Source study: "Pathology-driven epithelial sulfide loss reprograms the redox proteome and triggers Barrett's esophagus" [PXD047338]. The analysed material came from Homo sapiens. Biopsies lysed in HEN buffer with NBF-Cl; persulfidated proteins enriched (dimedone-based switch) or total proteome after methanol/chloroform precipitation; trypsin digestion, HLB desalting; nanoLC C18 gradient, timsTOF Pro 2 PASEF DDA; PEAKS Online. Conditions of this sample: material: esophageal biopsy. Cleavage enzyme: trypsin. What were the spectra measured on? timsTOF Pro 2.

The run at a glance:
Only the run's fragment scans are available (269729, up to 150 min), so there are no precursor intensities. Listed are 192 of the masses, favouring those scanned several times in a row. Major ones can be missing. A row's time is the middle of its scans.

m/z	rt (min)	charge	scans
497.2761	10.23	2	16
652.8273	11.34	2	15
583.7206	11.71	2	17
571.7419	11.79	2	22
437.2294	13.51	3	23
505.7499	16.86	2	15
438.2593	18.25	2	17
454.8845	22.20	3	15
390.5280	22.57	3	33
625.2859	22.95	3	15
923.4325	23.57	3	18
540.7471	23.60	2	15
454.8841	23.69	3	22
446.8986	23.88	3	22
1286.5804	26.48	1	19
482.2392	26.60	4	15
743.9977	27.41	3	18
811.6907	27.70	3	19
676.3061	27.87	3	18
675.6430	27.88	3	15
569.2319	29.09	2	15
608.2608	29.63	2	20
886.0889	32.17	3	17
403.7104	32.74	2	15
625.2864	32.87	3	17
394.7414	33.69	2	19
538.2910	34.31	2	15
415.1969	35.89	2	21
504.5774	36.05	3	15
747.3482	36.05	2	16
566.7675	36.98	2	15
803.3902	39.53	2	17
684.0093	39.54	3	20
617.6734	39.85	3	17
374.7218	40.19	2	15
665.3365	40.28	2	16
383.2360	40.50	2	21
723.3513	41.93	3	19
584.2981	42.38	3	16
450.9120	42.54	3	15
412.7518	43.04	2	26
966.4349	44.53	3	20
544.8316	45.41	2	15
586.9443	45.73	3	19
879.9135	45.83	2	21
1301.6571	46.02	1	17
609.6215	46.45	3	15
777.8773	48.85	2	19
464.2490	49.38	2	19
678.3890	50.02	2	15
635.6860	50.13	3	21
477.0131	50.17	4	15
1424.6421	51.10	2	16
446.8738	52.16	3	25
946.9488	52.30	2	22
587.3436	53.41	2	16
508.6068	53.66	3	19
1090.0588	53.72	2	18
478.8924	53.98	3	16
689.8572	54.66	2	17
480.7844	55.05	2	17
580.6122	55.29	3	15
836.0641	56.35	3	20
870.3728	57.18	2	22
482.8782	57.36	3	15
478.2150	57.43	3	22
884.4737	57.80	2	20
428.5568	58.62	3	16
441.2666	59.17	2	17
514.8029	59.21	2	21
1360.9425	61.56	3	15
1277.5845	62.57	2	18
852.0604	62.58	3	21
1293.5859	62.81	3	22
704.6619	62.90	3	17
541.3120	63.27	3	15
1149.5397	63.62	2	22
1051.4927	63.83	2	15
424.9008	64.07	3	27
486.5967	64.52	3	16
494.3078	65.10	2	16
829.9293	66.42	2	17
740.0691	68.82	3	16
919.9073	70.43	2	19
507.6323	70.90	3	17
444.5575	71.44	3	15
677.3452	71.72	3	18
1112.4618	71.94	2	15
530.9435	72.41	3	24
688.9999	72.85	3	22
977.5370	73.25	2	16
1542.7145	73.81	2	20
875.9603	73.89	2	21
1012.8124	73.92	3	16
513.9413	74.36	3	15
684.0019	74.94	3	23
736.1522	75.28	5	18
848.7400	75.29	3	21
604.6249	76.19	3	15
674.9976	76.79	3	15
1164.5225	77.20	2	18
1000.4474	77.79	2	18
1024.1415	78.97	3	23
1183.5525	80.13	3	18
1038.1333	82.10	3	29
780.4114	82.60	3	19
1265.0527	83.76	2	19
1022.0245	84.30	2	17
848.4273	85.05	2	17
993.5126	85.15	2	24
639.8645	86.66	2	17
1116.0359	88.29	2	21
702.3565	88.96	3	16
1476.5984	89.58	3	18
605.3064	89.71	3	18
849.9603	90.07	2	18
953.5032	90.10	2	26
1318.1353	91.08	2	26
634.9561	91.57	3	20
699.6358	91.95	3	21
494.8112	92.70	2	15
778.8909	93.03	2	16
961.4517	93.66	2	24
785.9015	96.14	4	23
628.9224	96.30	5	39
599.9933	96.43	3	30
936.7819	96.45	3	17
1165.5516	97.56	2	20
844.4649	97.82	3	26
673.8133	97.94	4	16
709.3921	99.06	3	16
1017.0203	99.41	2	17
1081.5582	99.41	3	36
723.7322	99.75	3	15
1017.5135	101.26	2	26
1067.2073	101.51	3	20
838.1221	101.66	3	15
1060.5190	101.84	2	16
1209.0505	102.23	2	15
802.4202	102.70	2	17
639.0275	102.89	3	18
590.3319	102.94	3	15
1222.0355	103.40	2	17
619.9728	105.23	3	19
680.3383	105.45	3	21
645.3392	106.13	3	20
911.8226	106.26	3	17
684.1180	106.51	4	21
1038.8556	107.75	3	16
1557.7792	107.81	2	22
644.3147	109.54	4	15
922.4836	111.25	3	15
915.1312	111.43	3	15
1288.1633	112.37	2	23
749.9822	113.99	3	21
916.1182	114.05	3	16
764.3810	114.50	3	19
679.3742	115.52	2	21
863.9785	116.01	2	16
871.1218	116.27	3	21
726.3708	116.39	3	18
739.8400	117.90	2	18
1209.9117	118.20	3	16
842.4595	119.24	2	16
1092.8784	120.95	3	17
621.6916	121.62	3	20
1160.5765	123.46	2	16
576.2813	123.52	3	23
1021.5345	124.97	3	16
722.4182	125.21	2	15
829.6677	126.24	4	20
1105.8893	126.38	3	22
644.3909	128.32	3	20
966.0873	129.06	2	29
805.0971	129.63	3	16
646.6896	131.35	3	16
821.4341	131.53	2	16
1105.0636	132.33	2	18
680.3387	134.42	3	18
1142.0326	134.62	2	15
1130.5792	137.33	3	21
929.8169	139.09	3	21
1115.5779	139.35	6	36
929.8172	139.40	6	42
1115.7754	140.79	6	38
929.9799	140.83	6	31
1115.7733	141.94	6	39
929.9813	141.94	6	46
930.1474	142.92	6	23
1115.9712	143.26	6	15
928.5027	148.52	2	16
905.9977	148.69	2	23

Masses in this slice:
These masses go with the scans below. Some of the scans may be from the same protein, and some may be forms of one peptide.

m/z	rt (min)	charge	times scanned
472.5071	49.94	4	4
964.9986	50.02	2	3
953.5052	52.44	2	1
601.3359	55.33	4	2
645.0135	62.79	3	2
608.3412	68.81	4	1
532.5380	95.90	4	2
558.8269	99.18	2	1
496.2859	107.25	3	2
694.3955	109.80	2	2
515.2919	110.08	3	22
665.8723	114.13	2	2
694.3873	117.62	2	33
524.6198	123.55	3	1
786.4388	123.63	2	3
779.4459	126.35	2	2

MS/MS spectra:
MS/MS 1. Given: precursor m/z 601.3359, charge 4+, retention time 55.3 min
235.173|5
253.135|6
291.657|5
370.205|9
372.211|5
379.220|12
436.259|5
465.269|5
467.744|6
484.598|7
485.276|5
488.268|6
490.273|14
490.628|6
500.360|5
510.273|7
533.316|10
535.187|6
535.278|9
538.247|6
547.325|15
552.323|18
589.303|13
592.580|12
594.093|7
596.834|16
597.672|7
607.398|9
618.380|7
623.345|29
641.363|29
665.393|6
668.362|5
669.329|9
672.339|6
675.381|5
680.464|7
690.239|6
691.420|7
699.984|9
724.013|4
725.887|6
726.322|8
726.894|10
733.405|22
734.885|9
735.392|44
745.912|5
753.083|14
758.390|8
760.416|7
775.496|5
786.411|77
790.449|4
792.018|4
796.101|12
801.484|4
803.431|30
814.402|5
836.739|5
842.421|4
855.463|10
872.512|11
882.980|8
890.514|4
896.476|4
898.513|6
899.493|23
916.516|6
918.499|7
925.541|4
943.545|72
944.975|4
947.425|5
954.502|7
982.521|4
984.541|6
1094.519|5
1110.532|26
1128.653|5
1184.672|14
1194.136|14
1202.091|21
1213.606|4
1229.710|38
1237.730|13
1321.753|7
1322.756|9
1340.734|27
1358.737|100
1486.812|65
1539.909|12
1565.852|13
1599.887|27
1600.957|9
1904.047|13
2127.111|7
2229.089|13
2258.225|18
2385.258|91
Plausible peptides:
1. QQIKAAYLQETGKPLDETLKK | 90%
Protein: Annexin A1 (ANXA1, P04083)
Fragment ions: b3 (370.205), b5-NH3 (552.323), p-H2O++++ (596.834), y5 (618.380), b6-NH3 (623.345), b18+++ (672.339), y6 (733.405), y13-NH3++ (735.392), b7-NH3 (786.411), b7 (803.431), b8-H2O (898.513), b8-NH3 (899.493), b8 (916.516), y8-H2O (925.541), y8 (943.545), y10 (1128.653), y11 (1229.710), y12-H2O (1340.734), y12 (1358.737), y13 (1486.812), y14 (1599.887)

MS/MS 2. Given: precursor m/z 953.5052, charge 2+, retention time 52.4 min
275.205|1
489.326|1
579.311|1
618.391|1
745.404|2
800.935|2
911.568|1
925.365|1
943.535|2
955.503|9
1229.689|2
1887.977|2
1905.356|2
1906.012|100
Plausible peptides:
1. AAYLQ[Deamidated]ETGKPLDETLKK | 85%
Protein: Annexin A1 (ANXA1, P04083)
Fragment ions: y2 (275.205), y14++ (800.935), y8 (943.535), y11 (1229.689)

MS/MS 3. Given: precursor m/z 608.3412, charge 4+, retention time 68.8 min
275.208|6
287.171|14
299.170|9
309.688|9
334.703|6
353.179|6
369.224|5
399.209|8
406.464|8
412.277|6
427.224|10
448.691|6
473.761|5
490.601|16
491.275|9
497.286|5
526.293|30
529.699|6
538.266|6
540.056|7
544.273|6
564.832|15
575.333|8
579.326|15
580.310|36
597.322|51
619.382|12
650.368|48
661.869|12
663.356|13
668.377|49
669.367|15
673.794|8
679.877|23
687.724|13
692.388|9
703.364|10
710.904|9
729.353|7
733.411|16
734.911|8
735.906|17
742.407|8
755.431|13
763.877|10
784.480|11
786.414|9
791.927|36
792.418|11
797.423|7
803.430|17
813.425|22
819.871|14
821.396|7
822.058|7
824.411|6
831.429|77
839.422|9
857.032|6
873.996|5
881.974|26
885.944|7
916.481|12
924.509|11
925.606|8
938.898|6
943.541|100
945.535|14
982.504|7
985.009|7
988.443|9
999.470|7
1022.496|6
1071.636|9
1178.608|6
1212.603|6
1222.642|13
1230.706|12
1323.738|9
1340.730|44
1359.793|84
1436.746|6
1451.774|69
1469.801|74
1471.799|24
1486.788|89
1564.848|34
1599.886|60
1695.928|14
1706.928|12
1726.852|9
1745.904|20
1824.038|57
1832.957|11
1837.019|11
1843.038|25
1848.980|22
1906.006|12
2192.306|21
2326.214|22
Compared with scan 1, the neutral mass is about 28.02 Da heavier. Recurring here: scan 1's y6, y8, y13 and y14.
Plausible peptides:
1. [Formyl]-QQIKAAYLQETGKPLDETLKK | 50%
2. QQIK[Formyl]AAYLQETGKPLDETLKK | 35%
Protein: Annexin A1 (ANXA1, P04083)
Fragment ions, assuming the first: y2 (275.208), TGK internal (287.171), b5++ (299.170), b4 (526.293), y10++ (564.832), b5-H2O (579.326), b5-NH3 (580.310), b6-H2O (650.368), b6 (668.377), y12++ (679.877), y6 (733.411), y13-H2O++ (734.911), y14-NH3++ (791.927), b7-H2O (813.425), b7 (831.429), y15++ (881.974), y8 (943.541), y9 (1071.636), y12-H2O (1340.730), y13 (1486.788), y14 (1599.886), y15-NH3 (1745.904)

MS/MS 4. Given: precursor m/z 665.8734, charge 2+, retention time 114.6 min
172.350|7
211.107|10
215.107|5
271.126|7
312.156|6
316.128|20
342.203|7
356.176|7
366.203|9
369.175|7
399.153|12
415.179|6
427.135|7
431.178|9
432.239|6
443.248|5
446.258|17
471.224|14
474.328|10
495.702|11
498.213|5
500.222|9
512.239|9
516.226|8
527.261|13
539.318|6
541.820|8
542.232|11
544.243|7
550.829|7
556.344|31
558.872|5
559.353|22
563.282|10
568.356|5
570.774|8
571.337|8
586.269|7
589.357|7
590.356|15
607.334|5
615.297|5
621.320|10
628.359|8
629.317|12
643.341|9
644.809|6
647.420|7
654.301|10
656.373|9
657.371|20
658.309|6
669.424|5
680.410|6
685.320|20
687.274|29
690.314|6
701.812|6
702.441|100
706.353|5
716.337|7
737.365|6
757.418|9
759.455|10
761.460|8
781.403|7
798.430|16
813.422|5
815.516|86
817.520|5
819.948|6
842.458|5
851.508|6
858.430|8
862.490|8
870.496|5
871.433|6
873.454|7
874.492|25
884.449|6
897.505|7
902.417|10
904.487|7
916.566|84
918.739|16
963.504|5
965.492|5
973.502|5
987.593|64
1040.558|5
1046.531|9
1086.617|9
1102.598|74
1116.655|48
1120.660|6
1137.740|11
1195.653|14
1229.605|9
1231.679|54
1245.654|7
Plausible peptides:
1. VDEATIIDILTK | 99%
Protein: Annexin A1 (ANXA1, P04083)
Fragment ions: IID internal (342.203), b4 (415.179), TIID internal (443.248), y4 (474.328), b5-H2O (498.213), b5 (516.226), y5-H2O (571.337), y5 (589.357), y11-H2O++ (607.334), b6 (629.317), p-NH3++ (657.371), y6 (702.441), y7 (815.516), y8 (916.566), y9 (987.593), y10 (1116.655), y11 (1231.679)

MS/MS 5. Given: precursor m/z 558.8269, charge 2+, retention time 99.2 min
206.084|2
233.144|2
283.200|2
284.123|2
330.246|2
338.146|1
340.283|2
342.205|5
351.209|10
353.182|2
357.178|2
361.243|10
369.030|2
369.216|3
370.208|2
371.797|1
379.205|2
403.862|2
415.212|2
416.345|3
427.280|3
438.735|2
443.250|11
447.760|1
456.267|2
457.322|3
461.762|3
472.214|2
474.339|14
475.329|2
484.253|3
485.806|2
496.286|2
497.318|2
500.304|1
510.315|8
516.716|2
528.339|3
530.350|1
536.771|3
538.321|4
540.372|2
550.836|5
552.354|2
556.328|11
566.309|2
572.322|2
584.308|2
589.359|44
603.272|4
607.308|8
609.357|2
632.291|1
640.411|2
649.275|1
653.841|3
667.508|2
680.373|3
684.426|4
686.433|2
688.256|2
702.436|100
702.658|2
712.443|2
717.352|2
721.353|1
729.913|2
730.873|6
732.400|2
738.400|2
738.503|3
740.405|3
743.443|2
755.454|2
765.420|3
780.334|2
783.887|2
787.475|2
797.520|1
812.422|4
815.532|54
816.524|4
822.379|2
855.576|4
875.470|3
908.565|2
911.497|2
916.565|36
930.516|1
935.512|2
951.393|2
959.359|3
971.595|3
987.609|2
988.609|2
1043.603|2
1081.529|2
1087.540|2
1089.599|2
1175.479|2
Compared with scan 4, the neutral mass is about 214.09 Da lighter. Recurring here: scan 4's y5, y6, y7, y8 and y9.
Plausible peptides:
1. EATIIDILTK | 99%
Protein: Annexin A1 (ANXA1, P04083)
Fragment ions: b3-H2O (284.123), y3 (361.243), b4 (415.212), TIID internal (443.250), y5-NH3 (572.322), y5 (589.359), y6-H2O (684.426), y6 (702.436), b7-H2O (738.400), y7-H2O (797.520), y7 (815.532), y8 (916.565), y9 (987.609)

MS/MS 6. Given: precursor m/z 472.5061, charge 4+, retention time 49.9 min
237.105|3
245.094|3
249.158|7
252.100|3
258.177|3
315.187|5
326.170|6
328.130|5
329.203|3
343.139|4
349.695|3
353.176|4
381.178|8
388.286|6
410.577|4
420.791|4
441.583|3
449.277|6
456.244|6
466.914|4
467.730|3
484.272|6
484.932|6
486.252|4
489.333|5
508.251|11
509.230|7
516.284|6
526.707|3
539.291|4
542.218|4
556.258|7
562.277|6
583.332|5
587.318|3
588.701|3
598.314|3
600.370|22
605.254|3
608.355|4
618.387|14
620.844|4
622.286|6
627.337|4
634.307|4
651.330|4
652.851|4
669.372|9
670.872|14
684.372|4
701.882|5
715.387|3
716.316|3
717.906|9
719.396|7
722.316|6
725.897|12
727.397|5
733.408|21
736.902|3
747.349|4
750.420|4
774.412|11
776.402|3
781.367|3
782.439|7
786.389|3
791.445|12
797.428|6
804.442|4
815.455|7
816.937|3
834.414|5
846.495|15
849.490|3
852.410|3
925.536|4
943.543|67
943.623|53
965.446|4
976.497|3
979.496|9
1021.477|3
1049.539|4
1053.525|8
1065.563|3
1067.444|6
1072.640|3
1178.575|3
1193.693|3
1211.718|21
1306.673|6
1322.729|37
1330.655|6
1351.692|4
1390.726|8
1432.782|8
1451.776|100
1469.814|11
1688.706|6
Compared with scan 1, the neutral mass is about 515.32 Da lighter. The peaks in common include scan 1's y5, y6 and y8.
Plausible peptides:
1. AAYLQET[Dehydrated]GKPLDETLKK | 75%
2. AAYLQE[Dehydrated]TGKPLDETLKK | 10%
Protein: Annexin A1 (ANXA1, P04083)
Fragment ions, assuming the first: y2-NH3 (258.177), y8+++ (315.187), PLD internal (326.170), y3 (388.286), y4 (489.333), PLDET internal (556.258), y5-H2O (600.370), y5 (618.387), y12++ (670.872), y6-H2O (715.387), y13-H2O++ (725.897), y6 (733.408), y14-H2O++ (782.439), y14++ (791.445), y7 (846.495), y8-H2O (925.536), y8 (943.543), y11-H2O (1193.693), y11 (1211.718), y12-H2O (1322.729), y13-NH3 (1451.776)

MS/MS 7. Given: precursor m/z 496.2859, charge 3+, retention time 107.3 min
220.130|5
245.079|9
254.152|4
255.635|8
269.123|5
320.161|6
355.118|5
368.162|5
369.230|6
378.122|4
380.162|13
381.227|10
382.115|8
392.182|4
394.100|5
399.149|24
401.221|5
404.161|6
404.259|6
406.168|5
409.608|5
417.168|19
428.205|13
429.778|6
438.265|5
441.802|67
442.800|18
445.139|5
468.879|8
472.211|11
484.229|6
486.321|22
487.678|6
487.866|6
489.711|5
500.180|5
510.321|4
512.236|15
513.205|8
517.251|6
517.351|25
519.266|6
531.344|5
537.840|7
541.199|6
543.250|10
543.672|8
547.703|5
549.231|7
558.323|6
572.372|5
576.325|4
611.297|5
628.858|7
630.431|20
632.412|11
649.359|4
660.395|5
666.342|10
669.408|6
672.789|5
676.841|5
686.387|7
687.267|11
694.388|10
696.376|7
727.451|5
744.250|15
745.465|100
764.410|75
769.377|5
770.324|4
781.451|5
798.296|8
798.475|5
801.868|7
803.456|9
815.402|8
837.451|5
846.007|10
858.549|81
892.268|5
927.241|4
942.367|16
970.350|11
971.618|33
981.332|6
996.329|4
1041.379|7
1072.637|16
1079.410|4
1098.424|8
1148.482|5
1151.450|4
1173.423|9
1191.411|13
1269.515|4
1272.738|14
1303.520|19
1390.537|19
Compared with scan 4, this peptide measures about 156.10 Da heavier. Shifted by that mass: scan 4's y4 to 630.431 (y5 here), y5 to 745.465 (y6 here), y6 to 858.549 (y7 here), y7 to 971.618 (y8 here), y10 to 1272.738 (y11 here).
Plausible peptides:
1. VDEATIIDILTKR | 99%
Protein: Annexin A1 (ANXA1, P04083)
Fragment ions: y3 (404.259), y7++ (429.778), y8++ (486.321), y4 (517.351), y10++ (572.372), b6-H2O (611.297), y5 (630.431), y12++ (694.388), y6-H2O (727.451), y6 (745.465), y7 (858.549), y8 (971.618), y11 (1272.738)

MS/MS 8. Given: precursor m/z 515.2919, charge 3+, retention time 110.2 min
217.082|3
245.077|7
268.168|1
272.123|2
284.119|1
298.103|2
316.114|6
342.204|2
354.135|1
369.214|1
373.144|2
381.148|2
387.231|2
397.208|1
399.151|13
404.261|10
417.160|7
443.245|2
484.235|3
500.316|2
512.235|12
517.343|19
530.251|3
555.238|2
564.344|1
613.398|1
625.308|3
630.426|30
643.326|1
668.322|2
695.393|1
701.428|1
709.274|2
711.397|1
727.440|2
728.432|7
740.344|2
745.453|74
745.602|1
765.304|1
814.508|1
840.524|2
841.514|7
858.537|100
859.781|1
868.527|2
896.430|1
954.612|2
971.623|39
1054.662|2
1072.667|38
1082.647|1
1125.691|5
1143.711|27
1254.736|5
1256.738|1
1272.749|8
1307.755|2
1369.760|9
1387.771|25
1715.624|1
Against scan 7, this peptide measures about 57.02 Da heavier. The peaks in common include scan 7's y3, y4, y5, y6, y7, y8 and y11.
Plausible peptides:
1. GVDEATIIDILTKR | 99%
Protein: Annexin A1 (ANXA1, P04083)
Fragment ions: DE-CO internal (217.082), DE internal (245.077), b3 (272.123), DEA-H2O internal (298.103), DEA internal (316.114), y3-NH3 (387.231), y3 (404.261), DEAT internal (417.160), TIID internal (443.245), y4-NH3 (500.316), y4 (517.343), b6-H2O (555.238), y5-NH3 (613.398), y5 (630.426), b7-H2O (668.322), y6-H2O (727.440), y6-NH3 (728.432), y6 (745.453), y7-H2O (840.524), y7-NH3 (841.514), y7 (858.537), b9-H2O (896.430), y8 (971.623), y9-H2O (1054.662), y9 (1072.667), y10-H2O (1125.691), y10 (1143.711), y11-H2O (1254.736), y11 (1272.749), b13 (1369.760), y12 (1387.771)

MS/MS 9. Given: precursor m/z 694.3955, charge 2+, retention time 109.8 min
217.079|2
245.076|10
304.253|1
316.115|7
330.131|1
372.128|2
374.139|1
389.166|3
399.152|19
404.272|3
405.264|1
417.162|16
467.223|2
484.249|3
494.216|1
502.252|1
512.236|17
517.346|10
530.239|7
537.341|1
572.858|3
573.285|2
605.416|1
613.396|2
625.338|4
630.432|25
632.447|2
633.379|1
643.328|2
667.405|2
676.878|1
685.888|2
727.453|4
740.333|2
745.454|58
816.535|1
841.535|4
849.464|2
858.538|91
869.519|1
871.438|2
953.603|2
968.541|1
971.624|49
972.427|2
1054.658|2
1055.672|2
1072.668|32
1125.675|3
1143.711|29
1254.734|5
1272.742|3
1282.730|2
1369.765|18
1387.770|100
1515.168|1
Against scan 7, the neutral mass is about 99.06 Da lighter. Recurring here: scan 7's y4, y5, y6, y7, y8 and y11.
Plausible peptides:
1. DEATIIDILTKR | 99%
Protein: Annexin A1 (ANXA1, P04083)
Fragment ions: a2 (217.079), b2 (245.076), b3 (316.115), a4 (389.166), b4-H2O (399.152), b4 (417.162), a5 (502.252), b5-H2O (512.236), y4 (517.346), b5 (530.239), y5-NH3 (613.396), y5 (630.432), b6 (643.328), p-NH3++ (685.888), y6-H2O (727.453), b7-H2O (740.333), y6 (745.454), y7 (858.538), b8 (871.438), y8-H2O (953.603), y8 (971.624), y9-H2O (1054.658), y9 (1072.668), y10 (1143.711), y11-H2O (1254.734), y11 (1272.742), p (1387.770)

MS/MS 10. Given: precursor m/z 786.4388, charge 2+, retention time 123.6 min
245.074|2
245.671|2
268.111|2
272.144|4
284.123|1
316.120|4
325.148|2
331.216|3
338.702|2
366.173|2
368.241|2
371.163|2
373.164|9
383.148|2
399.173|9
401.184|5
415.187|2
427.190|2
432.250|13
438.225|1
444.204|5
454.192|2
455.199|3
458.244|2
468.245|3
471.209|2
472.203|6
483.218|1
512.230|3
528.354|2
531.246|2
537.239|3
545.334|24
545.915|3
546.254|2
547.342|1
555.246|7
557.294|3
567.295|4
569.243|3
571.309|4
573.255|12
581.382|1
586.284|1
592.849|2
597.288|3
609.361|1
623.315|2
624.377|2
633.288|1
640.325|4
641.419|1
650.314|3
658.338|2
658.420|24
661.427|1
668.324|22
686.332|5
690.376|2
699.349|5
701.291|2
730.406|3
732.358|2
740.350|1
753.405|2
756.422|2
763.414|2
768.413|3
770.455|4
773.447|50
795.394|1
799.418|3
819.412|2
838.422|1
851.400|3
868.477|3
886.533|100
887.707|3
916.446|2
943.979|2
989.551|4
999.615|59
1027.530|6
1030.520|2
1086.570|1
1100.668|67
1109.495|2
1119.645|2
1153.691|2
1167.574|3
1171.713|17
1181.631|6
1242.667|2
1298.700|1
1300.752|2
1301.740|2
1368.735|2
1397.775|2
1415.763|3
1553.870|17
Relative to scan 8, this peptide measures about 28.01 Da heavier. Moved by the same mass: scan 8's b13 to 1397.775, y5 to 658.420, y6 to 773.447, y7 to 886.533, y8 to 999.615.
Plausible peptides:
1. GVDEATIIDILTK[Formyl]R | 90%
Protein: Annexin A1 (ANXA1, P04083)
Fragment ions: DE internal (245.074), y3 (432.250), b5-H2O (454.192), b5 (472.203), y4 (545.334), b6-H2O (555.246), b6 (573.255), a7 (658.338), y5 (658.420), b7-H2O (668.324), b7 (686.332), b13-H2O++ (690.376), y6-NH3 (756.422), y6 (773.447), b8 (799.418), y7 (886.533), y8 (999.615), b10 (1027.530), y9 (1100.668), y10-H2O (1153.691), y10 (1171.713), y11 (1300.752), b13 (1397.775), y12 (1415.763)

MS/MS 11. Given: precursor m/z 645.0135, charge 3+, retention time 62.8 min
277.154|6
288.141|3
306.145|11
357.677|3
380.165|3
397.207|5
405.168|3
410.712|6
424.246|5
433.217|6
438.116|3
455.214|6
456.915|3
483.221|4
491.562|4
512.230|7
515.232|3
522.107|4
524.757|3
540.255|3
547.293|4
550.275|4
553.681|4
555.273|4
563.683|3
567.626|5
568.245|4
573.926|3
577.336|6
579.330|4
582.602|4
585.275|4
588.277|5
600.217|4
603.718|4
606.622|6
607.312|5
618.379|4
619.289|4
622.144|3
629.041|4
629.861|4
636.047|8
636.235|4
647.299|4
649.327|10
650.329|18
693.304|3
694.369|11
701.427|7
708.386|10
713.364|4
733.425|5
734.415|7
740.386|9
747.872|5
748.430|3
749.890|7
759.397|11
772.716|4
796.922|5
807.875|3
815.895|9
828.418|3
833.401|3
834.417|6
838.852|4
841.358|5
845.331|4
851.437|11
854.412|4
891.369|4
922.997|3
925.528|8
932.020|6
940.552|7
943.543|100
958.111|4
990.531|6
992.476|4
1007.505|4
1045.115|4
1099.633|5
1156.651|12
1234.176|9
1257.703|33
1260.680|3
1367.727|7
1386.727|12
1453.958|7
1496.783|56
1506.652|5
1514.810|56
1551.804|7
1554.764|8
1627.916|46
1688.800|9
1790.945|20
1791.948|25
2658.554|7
Plausible peptides:
1. AAYLQETGK[Formyl]PLDETLKK | 90%
Protein: Annexin A1 (ANXA1, P04083)
Fragment ions: YL internal (277.154), b3 (306.145), PLDE internal (455.214), b5 (547.293), y5 (618.379), b12-H2O++ (649.327), y16-NH3++ (922.997), y8-H2O (925.528), y8 (943.543), y9 (1099.633), y10 (1156.651), y11 (1257.703), y12 (1386.727), y13-H2O (1496.783), y13 (1514.810), y14 (1627.916), y15 (1790.945), y15 isotope (1791.948)

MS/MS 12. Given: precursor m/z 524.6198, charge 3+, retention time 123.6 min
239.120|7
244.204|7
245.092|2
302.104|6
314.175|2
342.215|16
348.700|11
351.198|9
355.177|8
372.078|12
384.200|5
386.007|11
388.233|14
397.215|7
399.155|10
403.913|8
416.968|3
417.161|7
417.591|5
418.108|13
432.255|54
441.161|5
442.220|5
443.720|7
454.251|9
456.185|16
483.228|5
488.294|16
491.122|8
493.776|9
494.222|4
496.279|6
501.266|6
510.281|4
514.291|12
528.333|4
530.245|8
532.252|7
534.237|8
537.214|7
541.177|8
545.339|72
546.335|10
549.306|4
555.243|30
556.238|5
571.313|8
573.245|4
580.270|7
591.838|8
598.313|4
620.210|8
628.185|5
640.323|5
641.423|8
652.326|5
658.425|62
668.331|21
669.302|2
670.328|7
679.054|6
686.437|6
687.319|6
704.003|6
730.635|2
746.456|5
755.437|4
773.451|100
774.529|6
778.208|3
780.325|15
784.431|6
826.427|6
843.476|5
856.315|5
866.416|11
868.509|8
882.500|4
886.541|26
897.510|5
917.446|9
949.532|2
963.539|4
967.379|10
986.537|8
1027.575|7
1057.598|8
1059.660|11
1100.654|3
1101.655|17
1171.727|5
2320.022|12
Same neutral mass as scan 10, at another charge and at about the same time. Recurring here: that scan's b6, y3, y4, y5, y6, y7, y9 and y10.
Plausible peptides:
1. GVDEATIIDILTK[Formyl]R | 90%
Protein: Annexin A1 (ANXA1, P04083)
Fragment ions: DEAT internal (417.161), y3 (432.255), y4 (545.339), b6-H2O (555.243), b6 (573.245), y5 (658.425), b7-H2O (668.331), y6-H2O (755.437), y6 (773.451), y7-H2O (868.509), y7 (886.541), y9 (1100.654), y10 (1171.727)

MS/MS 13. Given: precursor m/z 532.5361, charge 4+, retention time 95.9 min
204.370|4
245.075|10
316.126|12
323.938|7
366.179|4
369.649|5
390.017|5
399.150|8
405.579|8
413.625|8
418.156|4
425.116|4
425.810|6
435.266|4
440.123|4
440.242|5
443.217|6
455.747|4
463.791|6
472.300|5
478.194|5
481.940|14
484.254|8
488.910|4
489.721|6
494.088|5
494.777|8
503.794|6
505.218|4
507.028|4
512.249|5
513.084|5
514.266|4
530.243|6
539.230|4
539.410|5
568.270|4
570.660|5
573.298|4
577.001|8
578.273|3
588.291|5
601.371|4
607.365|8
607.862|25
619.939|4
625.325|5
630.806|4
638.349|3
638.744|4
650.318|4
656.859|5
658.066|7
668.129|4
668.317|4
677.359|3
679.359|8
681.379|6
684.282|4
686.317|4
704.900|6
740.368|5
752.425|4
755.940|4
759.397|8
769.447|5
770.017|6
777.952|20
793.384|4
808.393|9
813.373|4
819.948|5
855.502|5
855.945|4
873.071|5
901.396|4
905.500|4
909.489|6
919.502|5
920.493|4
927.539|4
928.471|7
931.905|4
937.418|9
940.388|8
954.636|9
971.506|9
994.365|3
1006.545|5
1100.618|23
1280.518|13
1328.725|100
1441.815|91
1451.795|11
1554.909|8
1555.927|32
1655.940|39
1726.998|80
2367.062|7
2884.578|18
Against scan 8, the neutral mass is about 583.26 Da heavier. Shifted by that mass: scan 8's y4 to 1100.618 (y9 here), y6 to 1328.725 (y11 here), y7 to 1441.815 (y12 here), y8 to 1554.909 (y13 here), y9 to 1655.940 (y14 here).
Plausible peptides:
1. GVDEATIIDILTKRNNAQR | 90%
Protein: Annexin A1 (ANXA1, P04083)
Fragment ions: DE internal (245.075), y10++ (607.365), b7-H2O (668.317), y13-NH3++ (769.447), y13++ (777.952), y14-NH3++ (819.948), y16-H2O++ (919.502), y9 (1100.618), y11 (1328.725), y12 (1441.815), y13 (1554.909), y14 (1655.940), y15 (1726.998)

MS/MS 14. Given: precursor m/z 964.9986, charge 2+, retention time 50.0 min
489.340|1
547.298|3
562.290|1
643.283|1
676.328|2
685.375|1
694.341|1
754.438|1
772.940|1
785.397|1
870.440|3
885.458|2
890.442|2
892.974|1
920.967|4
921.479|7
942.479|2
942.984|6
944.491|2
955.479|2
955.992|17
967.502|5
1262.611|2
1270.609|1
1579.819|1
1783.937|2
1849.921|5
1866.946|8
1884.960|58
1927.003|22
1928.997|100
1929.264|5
Plausible peptides:
1. AAYLQETGKPLDETLKK, carrying an aluminium ion in place of three protons (+23.958 Da) at an undetermined site | 40%
Protein: Annexin A1 (ANXA1, P04083), if the peptide is right
Fragment ions: y4 (489.340), b6 (676.328), y7 (870.440), y15-NH3++ (885.458), y16-NH3++ (920.967), b9-H2O (944.491), p-H2O++ (955.992), y8 (967.502), p (1928.997)

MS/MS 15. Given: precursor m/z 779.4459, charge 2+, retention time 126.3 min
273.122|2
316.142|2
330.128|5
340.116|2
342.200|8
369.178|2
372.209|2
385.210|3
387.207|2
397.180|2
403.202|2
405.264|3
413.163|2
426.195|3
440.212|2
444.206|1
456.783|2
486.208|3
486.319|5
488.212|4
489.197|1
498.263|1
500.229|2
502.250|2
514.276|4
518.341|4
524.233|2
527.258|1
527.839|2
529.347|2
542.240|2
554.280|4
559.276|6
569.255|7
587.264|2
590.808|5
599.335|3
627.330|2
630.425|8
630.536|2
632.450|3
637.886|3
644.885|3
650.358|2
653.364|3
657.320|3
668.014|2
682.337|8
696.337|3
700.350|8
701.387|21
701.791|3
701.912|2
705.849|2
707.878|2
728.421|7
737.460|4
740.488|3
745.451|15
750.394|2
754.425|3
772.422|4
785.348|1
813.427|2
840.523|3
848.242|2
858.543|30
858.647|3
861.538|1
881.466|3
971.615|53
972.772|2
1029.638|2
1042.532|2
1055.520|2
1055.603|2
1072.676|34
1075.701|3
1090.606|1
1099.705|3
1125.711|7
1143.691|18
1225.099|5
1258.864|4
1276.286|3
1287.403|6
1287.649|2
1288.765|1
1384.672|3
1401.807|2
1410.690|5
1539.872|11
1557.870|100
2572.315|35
Plausible peptides: no confident match

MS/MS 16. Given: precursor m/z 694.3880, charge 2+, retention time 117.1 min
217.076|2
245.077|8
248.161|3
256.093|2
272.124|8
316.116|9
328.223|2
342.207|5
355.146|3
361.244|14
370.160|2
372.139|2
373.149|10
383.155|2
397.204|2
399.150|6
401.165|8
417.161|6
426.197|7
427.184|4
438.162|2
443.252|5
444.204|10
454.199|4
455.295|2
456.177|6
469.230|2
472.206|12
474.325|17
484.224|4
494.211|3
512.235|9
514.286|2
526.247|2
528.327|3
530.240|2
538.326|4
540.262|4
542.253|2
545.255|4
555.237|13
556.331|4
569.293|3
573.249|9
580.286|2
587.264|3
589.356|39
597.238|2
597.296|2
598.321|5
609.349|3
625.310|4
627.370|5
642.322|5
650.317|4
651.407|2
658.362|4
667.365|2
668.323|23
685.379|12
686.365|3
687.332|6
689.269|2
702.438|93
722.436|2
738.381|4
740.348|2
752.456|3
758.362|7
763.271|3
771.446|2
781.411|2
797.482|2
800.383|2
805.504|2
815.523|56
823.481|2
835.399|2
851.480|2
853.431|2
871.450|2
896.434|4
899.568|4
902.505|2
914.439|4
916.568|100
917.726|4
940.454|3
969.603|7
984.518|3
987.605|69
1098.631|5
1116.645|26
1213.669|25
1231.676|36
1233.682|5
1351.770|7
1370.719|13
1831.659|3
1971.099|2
Against scan 4, this peptide measures about 57.03 Da heavier. Recurring here: scan 4's y4, y5, y6, y7, y8, y9, y10 and y11. Moved by the same mass: that scan's b4 to 472.206 (b5 here), b5 to 573.249 (b6 here).
Plausible peptides:
1. GVDEATIIDILTK | 99%
Protein: Annexin A1 (ANXA1, P04083)
Fragment ions: DE internal (245.077), y2 (248.161), b3 (272.124), DEA internal (316.116), TII internal (328.223), y3 (361.244), b4-H2O (383.155), b4 (401.165), DEAT internal (417.161), TIID internal (443.252), b5 (472.206), y4 (474.325), a6 (545.255), b6-H2O (555.237), b6 (573.249), y5 (589.356), b7-H2O (668.323), p-H2O++ (685.379), y6 (702.438), b8-H2O (781.411), y7 (815.523), b9-H2O (896.434), b9 (914.439), y8 (916.568), y9-H2O (969.603), y9 (987.605), y10-H2O (1098.631), y10 (1116.645), y11-H2O (1213.669), y11 (1231.676)

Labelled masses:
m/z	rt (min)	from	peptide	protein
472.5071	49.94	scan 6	AAYLQET[Dehydrated]GKPLDETLKK (site uncertain)	ANXA1
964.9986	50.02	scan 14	AAYLQETGKPLDETLKK, carrying an aluminium ion in place of three protons (+23.958 Da) at an undetermined site (only a guess)	ANXA1, if the peptide is right
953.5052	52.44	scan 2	AAYLQ[Deamidated]ETGKPLDETLKK	ANXA1
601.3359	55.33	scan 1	QQIKAAYLQETGKPLDETLKK	ANXA1
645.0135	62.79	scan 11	AAYLQETGK[Formyl]PLDETLKK	ANXA1
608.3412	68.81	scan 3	[Formyl]-QQIKAAYLQETGKPLDETLKK (site uncertain)	ANXA1
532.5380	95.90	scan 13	GVDEATIIDILTKRNNAQR	ANXA1
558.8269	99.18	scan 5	EATIIDILTK	ANXA1
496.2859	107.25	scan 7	VDEATIIDILTKR	ANXA1
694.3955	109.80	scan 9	DEATIIDILTKR	ANXA1
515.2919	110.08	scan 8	GVDEATIIDILTKR	ANXA1
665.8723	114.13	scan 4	VDEATIIDILTK	ANXA1
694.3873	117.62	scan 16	GVDEATIIDILTK	ANXA1
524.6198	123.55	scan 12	GVDEATIIDILTK[Formyl]R	ANXA1
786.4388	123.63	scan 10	GVDEATIIDILTK[Formyl]R	ANXA1
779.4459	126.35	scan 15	unassigned	-

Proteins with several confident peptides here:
- Scans 1, 2, 3, 4, 5, 6, 7, 8, 9, 10, 11, 12, 13 and 16: 9 peptides of Annexin A1 (ANXA1, P04083). These scans cover residues 59-98 of its 346 residues. Scan 14 may belong here too.